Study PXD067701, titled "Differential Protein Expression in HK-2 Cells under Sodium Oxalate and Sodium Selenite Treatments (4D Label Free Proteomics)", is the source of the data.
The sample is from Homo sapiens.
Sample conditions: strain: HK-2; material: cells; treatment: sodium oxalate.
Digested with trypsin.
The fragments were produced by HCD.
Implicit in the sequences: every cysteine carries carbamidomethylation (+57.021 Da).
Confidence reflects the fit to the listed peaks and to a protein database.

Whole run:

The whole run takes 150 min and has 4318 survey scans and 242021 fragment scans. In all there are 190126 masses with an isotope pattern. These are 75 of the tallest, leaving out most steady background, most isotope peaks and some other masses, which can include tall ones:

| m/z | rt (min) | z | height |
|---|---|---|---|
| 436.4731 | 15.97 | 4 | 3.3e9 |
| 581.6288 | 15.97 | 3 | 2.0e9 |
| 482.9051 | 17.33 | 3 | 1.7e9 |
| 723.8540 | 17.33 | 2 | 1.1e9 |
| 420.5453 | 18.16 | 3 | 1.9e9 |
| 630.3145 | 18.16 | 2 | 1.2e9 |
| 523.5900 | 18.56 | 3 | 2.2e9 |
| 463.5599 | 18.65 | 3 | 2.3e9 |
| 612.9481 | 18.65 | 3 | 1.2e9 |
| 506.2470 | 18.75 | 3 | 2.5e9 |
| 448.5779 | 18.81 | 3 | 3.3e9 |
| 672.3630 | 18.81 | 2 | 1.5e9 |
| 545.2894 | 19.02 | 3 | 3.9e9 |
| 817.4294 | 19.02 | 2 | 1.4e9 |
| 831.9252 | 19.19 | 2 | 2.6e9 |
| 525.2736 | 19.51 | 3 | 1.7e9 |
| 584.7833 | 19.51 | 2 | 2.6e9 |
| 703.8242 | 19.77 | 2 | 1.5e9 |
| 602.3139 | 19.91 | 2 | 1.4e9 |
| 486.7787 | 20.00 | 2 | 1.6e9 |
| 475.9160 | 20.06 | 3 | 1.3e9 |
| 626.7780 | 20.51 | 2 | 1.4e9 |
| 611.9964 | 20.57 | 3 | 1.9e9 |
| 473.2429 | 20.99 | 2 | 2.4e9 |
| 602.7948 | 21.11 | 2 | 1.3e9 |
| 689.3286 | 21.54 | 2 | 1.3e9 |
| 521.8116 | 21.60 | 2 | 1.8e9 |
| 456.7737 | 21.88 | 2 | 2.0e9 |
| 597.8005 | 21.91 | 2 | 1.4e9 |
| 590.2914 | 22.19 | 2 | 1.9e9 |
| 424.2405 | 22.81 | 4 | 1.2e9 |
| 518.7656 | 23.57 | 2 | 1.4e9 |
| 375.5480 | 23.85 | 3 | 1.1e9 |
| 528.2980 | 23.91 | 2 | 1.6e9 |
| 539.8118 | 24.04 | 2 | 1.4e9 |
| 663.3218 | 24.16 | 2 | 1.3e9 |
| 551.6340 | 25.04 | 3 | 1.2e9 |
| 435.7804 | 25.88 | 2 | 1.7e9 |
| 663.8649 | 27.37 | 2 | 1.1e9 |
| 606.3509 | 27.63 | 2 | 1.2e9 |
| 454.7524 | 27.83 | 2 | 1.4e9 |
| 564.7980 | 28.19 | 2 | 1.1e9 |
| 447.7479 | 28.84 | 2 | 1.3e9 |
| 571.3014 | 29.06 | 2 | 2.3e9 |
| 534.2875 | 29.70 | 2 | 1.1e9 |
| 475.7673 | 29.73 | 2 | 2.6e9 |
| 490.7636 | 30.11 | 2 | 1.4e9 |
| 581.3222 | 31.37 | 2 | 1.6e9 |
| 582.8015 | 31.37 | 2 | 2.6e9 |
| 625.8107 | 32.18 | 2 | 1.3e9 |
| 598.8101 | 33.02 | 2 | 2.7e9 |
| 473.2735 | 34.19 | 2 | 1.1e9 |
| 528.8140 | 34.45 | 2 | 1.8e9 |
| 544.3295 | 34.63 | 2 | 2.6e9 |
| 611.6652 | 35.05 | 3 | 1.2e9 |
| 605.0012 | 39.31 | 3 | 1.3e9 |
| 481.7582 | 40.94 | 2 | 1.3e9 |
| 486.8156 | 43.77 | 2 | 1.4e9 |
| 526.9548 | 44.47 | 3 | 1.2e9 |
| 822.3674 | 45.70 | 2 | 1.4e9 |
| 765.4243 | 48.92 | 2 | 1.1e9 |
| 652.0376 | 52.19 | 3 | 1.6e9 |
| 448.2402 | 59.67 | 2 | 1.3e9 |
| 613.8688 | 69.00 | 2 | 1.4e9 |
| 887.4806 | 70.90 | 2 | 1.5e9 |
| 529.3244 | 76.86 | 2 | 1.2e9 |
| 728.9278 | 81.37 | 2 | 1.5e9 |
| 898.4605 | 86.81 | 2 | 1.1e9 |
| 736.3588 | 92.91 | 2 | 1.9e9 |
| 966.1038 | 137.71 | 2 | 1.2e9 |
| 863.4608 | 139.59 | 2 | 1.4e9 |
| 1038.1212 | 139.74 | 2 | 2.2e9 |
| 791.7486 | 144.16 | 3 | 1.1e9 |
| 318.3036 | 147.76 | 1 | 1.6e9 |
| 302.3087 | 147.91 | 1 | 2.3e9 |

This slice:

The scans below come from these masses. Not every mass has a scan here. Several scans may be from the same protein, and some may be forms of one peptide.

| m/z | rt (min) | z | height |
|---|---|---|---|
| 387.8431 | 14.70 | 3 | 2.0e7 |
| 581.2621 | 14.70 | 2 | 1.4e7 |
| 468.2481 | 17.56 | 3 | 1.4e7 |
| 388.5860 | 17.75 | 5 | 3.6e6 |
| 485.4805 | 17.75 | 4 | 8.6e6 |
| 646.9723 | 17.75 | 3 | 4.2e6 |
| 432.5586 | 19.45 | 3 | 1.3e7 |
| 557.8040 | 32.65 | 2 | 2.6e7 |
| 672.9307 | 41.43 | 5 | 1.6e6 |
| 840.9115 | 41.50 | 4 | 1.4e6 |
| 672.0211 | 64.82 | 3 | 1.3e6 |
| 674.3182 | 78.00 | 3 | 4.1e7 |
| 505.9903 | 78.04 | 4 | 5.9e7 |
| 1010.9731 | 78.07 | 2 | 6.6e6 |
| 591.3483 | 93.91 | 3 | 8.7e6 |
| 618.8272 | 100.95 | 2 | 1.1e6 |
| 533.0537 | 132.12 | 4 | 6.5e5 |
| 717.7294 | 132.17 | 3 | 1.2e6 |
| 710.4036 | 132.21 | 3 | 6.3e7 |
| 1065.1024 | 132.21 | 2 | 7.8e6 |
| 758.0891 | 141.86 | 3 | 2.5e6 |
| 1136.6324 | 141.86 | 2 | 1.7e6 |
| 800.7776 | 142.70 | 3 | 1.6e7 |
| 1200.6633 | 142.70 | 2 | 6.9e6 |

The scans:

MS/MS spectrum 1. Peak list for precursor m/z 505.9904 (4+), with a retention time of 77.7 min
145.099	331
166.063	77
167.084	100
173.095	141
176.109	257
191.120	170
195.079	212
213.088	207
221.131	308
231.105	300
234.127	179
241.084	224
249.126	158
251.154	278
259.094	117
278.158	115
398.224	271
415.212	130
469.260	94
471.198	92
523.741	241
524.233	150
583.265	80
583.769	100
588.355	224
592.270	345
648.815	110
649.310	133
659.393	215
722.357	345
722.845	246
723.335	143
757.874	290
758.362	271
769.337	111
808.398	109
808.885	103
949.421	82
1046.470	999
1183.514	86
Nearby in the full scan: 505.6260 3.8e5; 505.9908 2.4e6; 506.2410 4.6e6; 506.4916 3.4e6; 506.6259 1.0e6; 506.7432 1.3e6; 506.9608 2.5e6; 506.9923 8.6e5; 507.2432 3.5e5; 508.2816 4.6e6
Marked peaks:
- y2 +MK, 278.158
- y3 +H, 415.212
- y7, 949.421
- y8 +P, 1046.470
- y8 2+, 523.741
- y9 +H, 1183.514
- y9 2+, 592.270
- y10 2+ +L, 648.815
- y11 2+ +F, 722.357
- y12 2+ +A, 757.874
- y13 2+ +T, 808.398
- b2 +EE, 259.094
- y9-H2O 2+, 583.265
- b2-H2O, 241.084
- a2, 231.105
- int(FLH), 398.224
- int(AFLH), 469.260
- y9-H2O 2+ iso1, 583.769
Peptide candidates:
#1 EEFTAFLHPEEFEHMK (confident)

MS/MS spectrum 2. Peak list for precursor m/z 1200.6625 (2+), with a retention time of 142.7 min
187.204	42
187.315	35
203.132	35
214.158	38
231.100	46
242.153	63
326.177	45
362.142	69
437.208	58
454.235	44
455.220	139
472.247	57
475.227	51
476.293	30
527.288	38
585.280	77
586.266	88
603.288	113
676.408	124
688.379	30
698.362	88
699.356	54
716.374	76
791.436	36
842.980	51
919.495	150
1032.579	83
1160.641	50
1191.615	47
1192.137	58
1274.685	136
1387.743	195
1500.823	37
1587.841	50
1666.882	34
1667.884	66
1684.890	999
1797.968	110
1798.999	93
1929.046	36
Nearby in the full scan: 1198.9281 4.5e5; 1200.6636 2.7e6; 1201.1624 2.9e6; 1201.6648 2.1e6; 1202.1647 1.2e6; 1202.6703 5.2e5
Marked peaks:
- y4, 476.293
- y6 +SL, 676.408
- y7 +D, 791.436
- y9 +GA, 919.495
- y10 +L, 1032.579
- y11 +Q, 1160.641
- y12 +N, 1274.685
- y16 2+, 842.980
- b2 +QL, 242.153
- b4 +TE, 472.247
- b5 +M, 603.288
- b6 +L, 716.374
- b3-NH3, 326.177
- b4-H2O, 454.235
- b4-NH3, 455.220
- b5-H2O, 585.280
- b5-NH3, 586.266
- b6-H2O, 698.362
- a2, 214.158
- a6, 688.379
- precursor-NH3 2+, 1192.137
- int(TE), 231.100
- int(TEM), 362.142
- int(LTEM), 475.227
Peptide candidates:
#1 QLTEMLPSILNQLGADSLTSLR (confident)

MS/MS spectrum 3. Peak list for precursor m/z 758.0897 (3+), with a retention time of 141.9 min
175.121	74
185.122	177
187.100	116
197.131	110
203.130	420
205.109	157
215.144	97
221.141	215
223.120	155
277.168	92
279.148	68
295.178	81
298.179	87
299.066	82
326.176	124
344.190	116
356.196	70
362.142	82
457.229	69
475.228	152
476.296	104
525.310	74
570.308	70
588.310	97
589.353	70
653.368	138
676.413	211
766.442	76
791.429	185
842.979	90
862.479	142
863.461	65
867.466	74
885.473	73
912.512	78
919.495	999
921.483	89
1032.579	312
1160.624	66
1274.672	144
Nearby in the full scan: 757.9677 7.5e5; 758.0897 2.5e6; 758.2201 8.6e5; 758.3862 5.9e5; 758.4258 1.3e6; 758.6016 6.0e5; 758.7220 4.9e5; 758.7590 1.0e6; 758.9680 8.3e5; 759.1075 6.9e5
Relative to scan 2, this peptide measures about 128.06 Da lighter. The peaks in common include that scan's y4, y6, y7, y9, y10, y11, y12 and y16 2+. Shifted by that mass: that scan's b4 to 344.190 (b3 here), b5 to 475.228 (b4 here), b6 to 588.310 (b5 here).
Marked peaks:
- y1 +R, 175.121
- y4 +TSL, 476.296
- y6 +SL, 676.413
- y7 +D, 791.429
- y8 +A, 862.479
- y9 +G, 919.495
- y10 +L, 1032.579
- y11 +Q, 1160.624
- y12 +N, 1274.672
- y16 2+, 842.979
- b2 +LT, 215.144
- b3 +E, 344.190
- b4 +M, 475.228
- b5 +L, 588.310
- b8 +PSI, 885.473
- b2-H2O, 197.131
- b3-H2O, 326.176
- b5-H2O, 570.308
- b8-H2O, 867.466
- int(LPS), 298.179
- int(LNQ), 356.196
- int(TEM), 362.142
- int(PSILN), 525.310
- int(PSILNQ), 653.368
Peptide candidates:
#1 LTEMLPSILNQLGADSLTSLR (confident)

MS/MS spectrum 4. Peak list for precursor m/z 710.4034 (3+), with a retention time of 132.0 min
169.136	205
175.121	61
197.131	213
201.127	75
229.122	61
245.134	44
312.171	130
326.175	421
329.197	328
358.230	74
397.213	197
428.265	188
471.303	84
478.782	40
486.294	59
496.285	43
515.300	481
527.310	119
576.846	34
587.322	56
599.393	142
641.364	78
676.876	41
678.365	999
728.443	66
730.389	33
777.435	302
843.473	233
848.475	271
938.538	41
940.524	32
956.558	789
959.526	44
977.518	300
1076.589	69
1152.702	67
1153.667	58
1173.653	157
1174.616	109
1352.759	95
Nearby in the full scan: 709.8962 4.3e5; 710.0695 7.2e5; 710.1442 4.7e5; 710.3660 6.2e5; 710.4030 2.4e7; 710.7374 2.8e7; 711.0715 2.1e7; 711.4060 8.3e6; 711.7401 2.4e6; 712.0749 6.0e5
Marked peaks:
- y1 +R, 175.121
- y3 +PG, 329.197
- y4 +V, 428.265
- y5 +S, 515.300
- y6 +Y, 678.365
- y7 +V, 777.435
- y8 +A, 848.475
- y9 +E, 977.518
- y10 +V, 1076.589
- y11 +P, 1173.653
- y11 2+, 587.322
- b2 +DL, 229.122
- b6, 730.389
- b7 +L, 843.473
- b8 +L, 956.558
- b8 2+, 478.782
- b9 2+ +P, 527.310
- b10 2+ +V, 576.846
- b11 2+ +E, 641.364
- b12 +A, 1352.759
- b12 2+, 676.876
- y3-NH3, 312.171
- b8-H2O, 938.538
- b17-H2O 2+, 940.524
- a2, 201.127
- int(PV-CO), 169.136
- int(PV), 197.131
- int(PF), 245.134
- int(PVE), 326.175
- int(PVEA), 397.213
- int(PFLL), 471.303
- int(PVEAV), 496.285
Peptide candidates:
#1 DLEKPFLLPVEAVYSVPGR (confident)

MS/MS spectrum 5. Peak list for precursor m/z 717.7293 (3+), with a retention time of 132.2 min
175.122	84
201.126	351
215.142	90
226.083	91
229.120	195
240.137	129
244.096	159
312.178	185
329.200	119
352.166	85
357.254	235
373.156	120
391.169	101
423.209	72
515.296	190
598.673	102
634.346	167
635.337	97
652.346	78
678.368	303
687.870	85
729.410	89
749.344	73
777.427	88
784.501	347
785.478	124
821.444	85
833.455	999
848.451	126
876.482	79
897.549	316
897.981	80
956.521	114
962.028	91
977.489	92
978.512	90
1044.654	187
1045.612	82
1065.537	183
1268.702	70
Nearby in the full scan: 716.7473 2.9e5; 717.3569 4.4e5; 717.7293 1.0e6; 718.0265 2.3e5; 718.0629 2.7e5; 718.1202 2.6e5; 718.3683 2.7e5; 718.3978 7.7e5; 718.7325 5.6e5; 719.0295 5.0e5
Compared with scan 4, this peptide measures about 21.98 Da heavier. The peaks in common include scan 4's b2, y1, y3, y5, y6 and y7. Moved by the same mass, divided by the ion's charge: that scan's b11 2+ to 652.346, b12 2+ to 687.870.
Marked peaks:
- y1 +R, 175.122
- y3 +PG, 329.200
- y5 +SV, 515.296
- y6 +Y, 678.368
- y7 +V, 777.427
- y8 +A, 848.451
- y9 +E, 977.489
- y17 2+, 962.028
- b2 +DL, 229.120
- b8, 978.512
- b11 2+ +PVE, 652.346
- b12 2+ +A, 687.870
- y12-H2O, 1268.702
- y12-NH3 2+, 635.337
- a2, 201.126
Peptide candidates:
#1 DLEKPFLLPVEAVYSVPGR + a sodium ion in place of a proton (+21.982 Da) (site open) (probable)

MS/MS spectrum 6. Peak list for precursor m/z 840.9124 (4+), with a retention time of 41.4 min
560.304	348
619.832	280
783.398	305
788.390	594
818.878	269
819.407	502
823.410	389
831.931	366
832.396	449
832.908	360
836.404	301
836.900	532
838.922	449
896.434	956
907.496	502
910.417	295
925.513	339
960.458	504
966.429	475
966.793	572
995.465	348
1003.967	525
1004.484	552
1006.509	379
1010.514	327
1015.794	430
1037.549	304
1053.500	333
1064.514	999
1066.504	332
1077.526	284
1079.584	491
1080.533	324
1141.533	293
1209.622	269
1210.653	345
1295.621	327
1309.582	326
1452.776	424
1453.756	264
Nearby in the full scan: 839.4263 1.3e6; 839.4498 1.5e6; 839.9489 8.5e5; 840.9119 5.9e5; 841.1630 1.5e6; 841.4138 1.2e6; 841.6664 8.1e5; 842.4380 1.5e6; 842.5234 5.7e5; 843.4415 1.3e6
Marked peaks:
- b7, 783.398
- b11 2+, 619.832
- b15 2+, 838.922
- b16 2+ +N[Deamidated], 896.434
- b17 2+ +Q, 960.458
- b18 2+ +S, 1003.967
- b19 2+ +F, 1077.526
- b20 2+ +Q, 1141.533
- b25 3+, 966.429
- b18-NH3 2+, 995.465
- precursor-H2O 4+, 836.404
Peptide candidates:
#1 VVRPDSELGERPPEDN[Deamidated]QSFQYDHEAFLGK (probable)

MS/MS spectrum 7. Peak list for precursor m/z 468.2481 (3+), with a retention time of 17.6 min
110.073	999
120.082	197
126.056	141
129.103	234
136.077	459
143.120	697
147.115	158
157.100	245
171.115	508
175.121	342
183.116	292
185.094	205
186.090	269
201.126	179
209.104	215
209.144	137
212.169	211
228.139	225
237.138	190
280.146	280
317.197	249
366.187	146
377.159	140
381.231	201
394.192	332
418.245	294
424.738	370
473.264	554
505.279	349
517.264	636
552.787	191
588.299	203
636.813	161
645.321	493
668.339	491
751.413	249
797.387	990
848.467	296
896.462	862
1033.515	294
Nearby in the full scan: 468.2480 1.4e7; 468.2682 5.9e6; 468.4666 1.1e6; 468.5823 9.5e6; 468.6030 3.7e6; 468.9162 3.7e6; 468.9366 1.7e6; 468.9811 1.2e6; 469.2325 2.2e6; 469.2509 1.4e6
Marked peaks:
- y1 +R, 175.121
- y3 +AA, 317.197
- y4 +T, 418.245
- y5 +S, 505.279
- y6 +Y, 668.339
- y7 +E, 797.387
- y8 +V, 896.462
- y9 +H, 1033.515
- y9 2+, 517.264
- y10 2+ +A, 552.787
- y11 2+ +A, 588.299
- y12 2+ +N, 645.321
- b2 +IN, 228.139
- y12-NH3 2+, 636.813
- int(NA), 186.090
- int(AH), 209.104
- int(HV-CO), 209.144
- int(HV), 237.138
- int(AAH), 280.146
- imm(H), 110.073
- imm(Y), 136.077
Peptide candidates:
#1 INAAHVEYSTAAR (confident)

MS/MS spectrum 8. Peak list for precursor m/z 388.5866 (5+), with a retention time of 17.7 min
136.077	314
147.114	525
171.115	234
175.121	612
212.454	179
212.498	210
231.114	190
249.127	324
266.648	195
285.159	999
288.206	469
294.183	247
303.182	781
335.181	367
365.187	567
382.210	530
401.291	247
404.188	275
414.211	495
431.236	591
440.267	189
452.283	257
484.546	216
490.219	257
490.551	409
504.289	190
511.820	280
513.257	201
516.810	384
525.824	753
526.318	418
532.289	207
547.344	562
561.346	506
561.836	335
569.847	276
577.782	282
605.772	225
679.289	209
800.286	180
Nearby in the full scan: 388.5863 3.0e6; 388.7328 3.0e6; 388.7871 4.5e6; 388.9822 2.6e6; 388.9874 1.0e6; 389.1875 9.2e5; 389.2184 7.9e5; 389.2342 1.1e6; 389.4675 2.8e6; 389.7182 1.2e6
Marked peaks:
- y1 +K, 147.114
- y2 +F, 294.183
- y4 +HT, 532.289
- y4 2+, 266.648
- y5 2+ +H, 335.181
- y10 2+, 605.772
- y10 3+, 404.188
- y11 2+ +F, 679.289
- b2 +LG, 171.115
- b3 +N, 285.159
- b4 +P, 382.210
- b4-NH3, 365.187
Peptide candidates:
#1 LGNPAEFHDSSDHHTFK (confident)

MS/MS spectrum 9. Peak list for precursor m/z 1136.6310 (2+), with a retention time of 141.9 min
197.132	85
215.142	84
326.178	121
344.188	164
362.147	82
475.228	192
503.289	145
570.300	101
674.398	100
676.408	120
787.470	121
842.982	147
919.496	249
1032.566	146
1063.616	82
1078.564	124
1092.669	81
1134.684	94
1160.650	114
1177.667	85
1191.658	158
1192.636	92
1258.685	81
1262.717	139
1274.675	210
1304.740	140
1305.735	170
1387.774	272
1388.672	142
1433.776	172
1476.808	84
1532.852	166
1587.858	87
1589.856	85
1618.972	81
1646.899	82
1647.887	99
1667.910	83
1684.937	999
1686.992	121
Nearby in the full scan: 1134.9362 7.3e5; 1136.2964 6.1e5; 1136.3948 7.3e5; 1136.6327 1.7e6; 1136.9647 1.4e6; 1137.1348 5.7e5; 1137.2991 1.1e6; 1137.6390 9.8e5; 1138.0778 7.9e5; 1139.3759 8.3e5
The same neutral mass as scan 3, at another charge and at about the same time. Shared peaks include that scan's b3, b4, y6, y9, y10, y11, y12 and y16 2+.
Marked peaks:
- y6, 676.408
- y9 +GAD, 919.496
- y10 +L, 1032.566
- y11 +Q, 1160.650
- y12 +N, 1274.675
- y13 +L, 1387.774
- y15 +SI, 1587.858
- y16 +P, 1684.937
- y16 2+, 842.982
- b2 +LT, 215.142
- b3 +E, 344.188
- b4 +M, 475.228
- y16-NH3, 1667.910
- b2-H2O, 197.132
- b3-H2O, 326.178
- b5-H2O, 570.300
Peptide candidates:
#1 LTEMLPSILNQLGADSLTSLR (confident)

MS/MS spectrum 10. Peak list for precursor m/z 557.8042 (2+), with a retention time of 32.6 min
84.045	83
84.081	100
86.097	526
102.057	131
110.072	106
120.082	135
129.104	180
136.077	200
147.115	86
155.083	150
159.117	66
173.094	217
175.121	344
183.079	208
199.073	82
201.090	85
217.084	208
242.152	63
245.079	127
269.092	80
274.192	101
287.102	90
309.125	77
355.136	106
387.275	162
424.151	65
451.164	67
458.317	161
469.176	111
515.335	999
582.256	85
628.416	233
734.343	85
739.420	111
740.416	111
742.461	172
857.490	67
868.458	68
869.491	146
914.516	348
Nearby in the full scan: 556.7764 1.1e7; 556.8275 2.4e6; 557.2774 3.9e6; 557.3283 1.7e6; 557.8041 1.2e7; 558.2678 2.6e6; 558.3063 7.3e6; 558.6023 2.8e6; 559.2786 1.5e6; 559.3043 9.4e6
Marked peaks:
- y1 +R, 175.121
- y2 +V, 274.192
- y3 +L, 387.275
- y4 +A, 458.317
- y5 +G, 515.335
- y6 +L, 628.416
- y7 +N, 742.461
- y8 +D, 857.490
- y9 +G, 914.516
- b2 +EA, 201.090
- b2-H2O, 183.079
- b5-H2O, 469.176
- b6-H2O, 582.256
- a1, 102.057
- a2, 173.094
- int(LGA), 242.152
- int(GDN), 287.102
- imm(E-H2O), 84.045
- imm(L/I), 86.097
Peptide candidates:
#1 EAGDNLGALVR (confident)

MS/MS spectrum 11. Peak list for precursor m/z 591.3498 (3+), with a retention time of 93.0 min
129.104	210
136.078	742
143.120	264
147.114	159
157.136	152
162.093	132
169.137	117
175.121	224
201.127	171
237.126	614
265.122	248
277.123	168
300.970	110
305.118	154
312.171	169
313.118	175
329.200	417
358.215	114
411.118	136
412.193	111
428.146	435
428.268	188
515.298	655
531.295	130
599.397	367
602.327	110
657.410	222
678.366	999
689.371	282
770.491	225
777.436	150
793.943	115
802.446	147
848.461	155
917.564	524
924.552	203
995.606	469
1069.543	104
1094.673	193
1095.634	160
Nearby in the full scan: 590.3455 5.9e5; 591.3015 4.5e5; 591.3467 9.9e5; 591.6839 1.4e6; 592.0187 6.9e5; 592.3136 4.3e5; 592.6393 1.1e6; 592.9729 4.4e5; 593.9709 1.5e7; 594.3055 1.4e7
Relative to scan 4, this peptide measures about 357.16 Da lighter. The peaks in common include scan 4's y1, y3, y4, y5, y6, y7 and y8. Shifted by that mass: scan 4's b8 to 599.397 (b5 here), b12 to 995.606 (b9 here).
Marked peaks:
- y1 +R, 175.121
- y3 +PG, 329.200
- y4 +V, 428.268
- y5 +S, 515.298
- y6 +Y, 678.366
- y7 +V, 777.436
- y8 +A, 848.461
- b5, 599.397
- b8 +PVE, 924.552
- b9 +A, 995.606
- b10 +V, 1094.673
- y3-NH3, 312.171
- int(PFL), 358.215
- imm(Y), 136.078
Peptide candidates:
#1 KPFLLPVEAVYSVPGR (confident)

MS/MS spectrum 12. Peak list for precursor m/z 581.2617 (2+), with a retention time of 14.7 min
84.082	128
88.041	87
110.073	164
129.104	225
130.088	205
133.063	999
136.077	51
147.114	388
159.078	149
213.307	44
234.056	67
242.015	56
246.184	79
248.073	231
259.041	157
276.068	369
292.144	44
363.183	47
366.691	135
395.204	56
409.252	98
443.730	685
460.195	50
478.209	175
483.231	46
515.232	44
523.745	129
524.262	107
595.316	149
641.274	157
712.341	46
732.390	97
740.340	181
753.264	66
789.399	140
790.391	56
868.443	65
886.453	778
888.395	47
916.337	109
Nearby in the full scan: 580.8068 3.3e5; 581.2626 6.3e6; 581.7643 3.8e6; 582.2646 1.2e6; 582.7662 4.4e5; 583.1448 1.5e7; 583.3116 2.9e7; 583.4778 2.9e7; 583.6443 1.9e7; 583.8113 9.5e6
Marked peaks:
- y1 +K, 147.114
- y2 +V, 246.184
- y3 +Y, 409.252
- y5 +AD, 595.316
- y6 2+ +H, 366.691
- y7 +G, 789.399
- y7 2+, 395.204
- y8 +P, 886.453
- y8 2+, 443.730
- y9 2+ +C, 523.745
- b2 +DC, 276.068
- b7, 753.264
- b8 +Y, 916.337
- y1-H2O, 129.104
- y1-NH3, 130.088
- y8-H2O, 868.443
- y9-NH3 2+, 515.232
- a1, 88.041
- a2, 248.073
- int(PGH), 292.144
- int(PGHA), 363.183
- int(PGHAD), 478.209
- int(PGHADY), 641.274
- imm(K-NH3), 84.082
- imm(H), 110.073
- imm(Y), 136.077
Peptide candidates:
#1 DCPGHADYVK (confident)

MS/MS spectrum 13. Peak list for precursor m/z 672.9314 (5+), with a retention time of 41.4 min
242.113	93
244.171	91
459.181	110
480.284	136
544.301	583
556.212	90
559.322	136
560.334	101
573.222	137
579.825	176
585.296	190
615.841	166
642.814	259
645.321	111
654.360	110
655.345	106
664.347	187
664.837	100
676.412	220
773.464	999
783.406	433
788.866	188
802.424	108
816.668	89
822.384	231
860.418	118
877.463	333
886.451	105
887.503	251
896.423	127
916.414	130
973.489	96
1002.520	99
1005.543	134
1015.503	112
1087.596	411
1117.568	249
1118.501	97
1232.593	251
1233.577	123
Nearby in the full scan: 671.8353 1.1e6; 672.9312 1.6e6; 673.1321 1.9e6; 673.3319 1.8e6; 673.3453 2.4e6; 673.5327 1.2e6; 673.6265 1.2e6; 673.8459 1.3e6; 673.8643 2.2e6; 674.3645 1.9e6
Marked peaks:
- y21 3+, 822.384
- b6, 654.360
- b7 +E, 783.406
- b16 2+, 896.423
Peptide candidates:
#1 VVRPDSELGERPPEDN[Deamidated]QSFQYDHEAFLGK (unlikely)

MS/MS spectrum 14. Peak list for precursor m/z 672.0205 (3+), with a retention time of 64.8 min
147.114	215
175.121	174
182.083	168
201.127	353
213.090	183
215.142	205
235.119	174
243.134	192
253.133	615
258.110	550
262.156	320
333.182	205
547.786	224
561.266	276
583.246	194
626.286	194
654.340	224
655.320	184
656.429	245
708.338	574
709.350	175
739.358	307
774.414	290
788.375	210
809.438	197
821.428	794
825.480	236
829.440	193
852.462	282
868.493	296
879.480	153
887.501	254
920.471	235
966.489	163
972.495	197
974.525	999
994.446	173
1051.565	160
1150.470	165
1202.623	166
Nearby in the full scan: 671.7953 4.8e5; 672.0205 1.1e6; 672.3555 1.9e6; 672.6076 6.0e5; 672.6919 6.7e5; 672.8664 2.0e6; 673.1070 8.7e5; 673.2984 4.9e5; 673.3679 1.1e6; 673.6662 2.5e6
Marked peaks:
- y1 +R, 175.121
- y2 +S, 262.156
- y5 +SPD, 561.266
- y6 +F, 708.338
- y7 +L, 821.428
- y8 +V, 920.471
- b6, 626.286
- b7 +L, 739.358
- b8 +I, 852.462
- b9 +N, 966.489
- b10 2+ +Q, 547.786
Peptide candidates:
#1 MTGHQALINQVLFSPDSR (probable)

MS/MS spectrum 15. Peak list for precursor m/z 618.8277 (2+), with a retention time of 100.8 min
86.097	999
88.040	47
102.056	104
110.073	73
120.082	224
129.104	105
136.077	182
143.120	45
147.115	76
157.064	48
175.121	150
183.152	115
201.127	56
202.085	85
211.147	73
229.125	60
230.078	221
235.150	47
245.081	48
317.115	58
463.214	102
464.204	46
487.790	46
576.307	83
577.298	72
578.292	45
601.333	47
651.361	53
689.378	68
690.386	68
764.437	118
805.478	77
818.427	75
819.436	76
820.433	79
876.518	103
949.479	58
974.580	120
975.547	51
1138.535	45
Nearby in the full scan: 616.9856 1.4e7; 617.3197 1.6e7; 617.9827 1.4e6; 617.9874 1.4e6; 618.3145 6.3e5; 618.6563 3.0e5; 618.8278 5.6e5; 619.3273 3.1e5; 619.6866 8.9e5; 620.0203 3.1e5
Marked peaks:
- y1 +K, 147.115
- y7, 805.478
- y8 +A, 876.518
- b2 +DN, 230.078
- y1-H2O, 129.104
- a1, 88.040
- a2, 202.085
- imm(L/I), 86.097
- imm(E), 102.056
- imm(F), 120.082
Peptide candidates:
#1 DNMAELFAVVK (likely)

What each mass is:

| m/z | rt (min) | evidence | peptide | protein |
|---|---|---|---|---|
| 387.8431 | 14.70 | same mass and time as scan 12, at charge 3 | DCPGHADYVK | TUFM |
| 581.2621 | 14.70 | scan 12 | DCPGHADYVK | TUFM |
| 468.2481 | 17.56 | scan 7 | INAAHVEYSTAAR | TUFM |
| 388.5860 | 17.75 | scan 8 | LGNPAEFHDSSDHHTFK | RCN1 |
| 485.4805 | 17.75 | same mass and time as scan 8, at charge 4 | LGNPAEFHDSSDHHTFK | RCN1 |
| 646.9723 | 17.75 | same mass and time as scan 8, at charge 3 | LGNPAEFHDSSDHHTFK | RCN1 |
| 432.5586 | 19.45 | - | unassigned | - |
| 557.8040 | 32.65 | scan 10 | EAGDNLGALVR | TUFM |
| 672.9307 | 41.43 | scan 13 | VVRPDSELGERPPEDN[Deamidated]QSFQYDHEAFLGK (only a guess) | RCN1, if the peptide is right |
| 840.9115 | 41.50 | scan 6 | VVRPDSELGERPPEDN[Deamidated]QSFQYDHEAFLGK | RCN1 |
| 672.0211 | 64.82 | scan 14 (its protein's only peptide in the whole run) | MTGHQALINQVLFSPDSR | NLE1 (rests on one peptide) |
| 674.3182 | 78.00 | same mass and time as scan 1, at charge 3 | EEFTAFLHPEEFEHMK | RCN1 |
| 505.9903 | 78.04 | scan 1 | EEFTAFLHPEEFEHMK | RCN1 |
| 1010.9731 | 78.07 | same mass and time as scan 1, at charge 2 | EEFTAFLHPEEFEHMK | RCN1 |
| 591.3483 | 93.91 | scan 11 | KPFLLPVEAVYSVPGR | TUFM |
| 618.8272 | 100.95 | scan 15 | DNMAELFAVVK (uncertain) | VPS28, if the peptide is right |
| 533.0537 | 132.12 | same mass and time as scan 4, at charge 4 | DLEKPFLLPVEAVYSVPGR | TUFM |
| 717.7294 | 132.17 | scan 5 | DLEKPFLLPVEAVYSVPGR, carrying a sodium ion in place of a proton (+21.982 Da) at an undetermined site | TUFM |
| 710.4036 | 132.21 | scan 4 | DLEKPFLLPVEAVYSVPGR | TUFM |
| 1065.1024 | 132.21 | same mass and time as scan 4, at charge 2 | DLEKPFLLPVEAVYSVPGR | TUFM |
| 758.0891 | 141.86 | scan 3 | LTEMLPSILNQLGADSLTSLR | BTF3 |
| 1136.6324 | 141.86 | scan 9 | LTEMLPSILNQLGADSLTSLR | BTF3 |
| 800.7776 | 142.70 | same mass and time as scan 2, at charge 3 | QLTEMLPSILNQLGADSLTSLR | BTF3 |
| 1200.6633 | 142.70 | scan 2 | QLTEMLPSILNQLGADSLTSLR | BTF3 |

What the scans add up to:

- Scans 1, 6 and 8: 3 peptides of Reticulocalbin-1 (RCN1, Q15293). These scans cover residues 38-66, 149-165 and 189-204 of its 331 residues. Scan 13 may belong here too.
- Scans 2, 3 and 9: 2 peptides of Transcription factor BTF3 (BTF3, P20290). These scans cover residues 142-163 of its 206 residues.
- Scans 4, 5, 7, 10, 11 and 12: 5 peptides of Elongation factor Tu, mitochondrial (TUFM, P49411). These scans cover residues 111-123, 129-138, 256-274 and 320-330 of its 455 residues.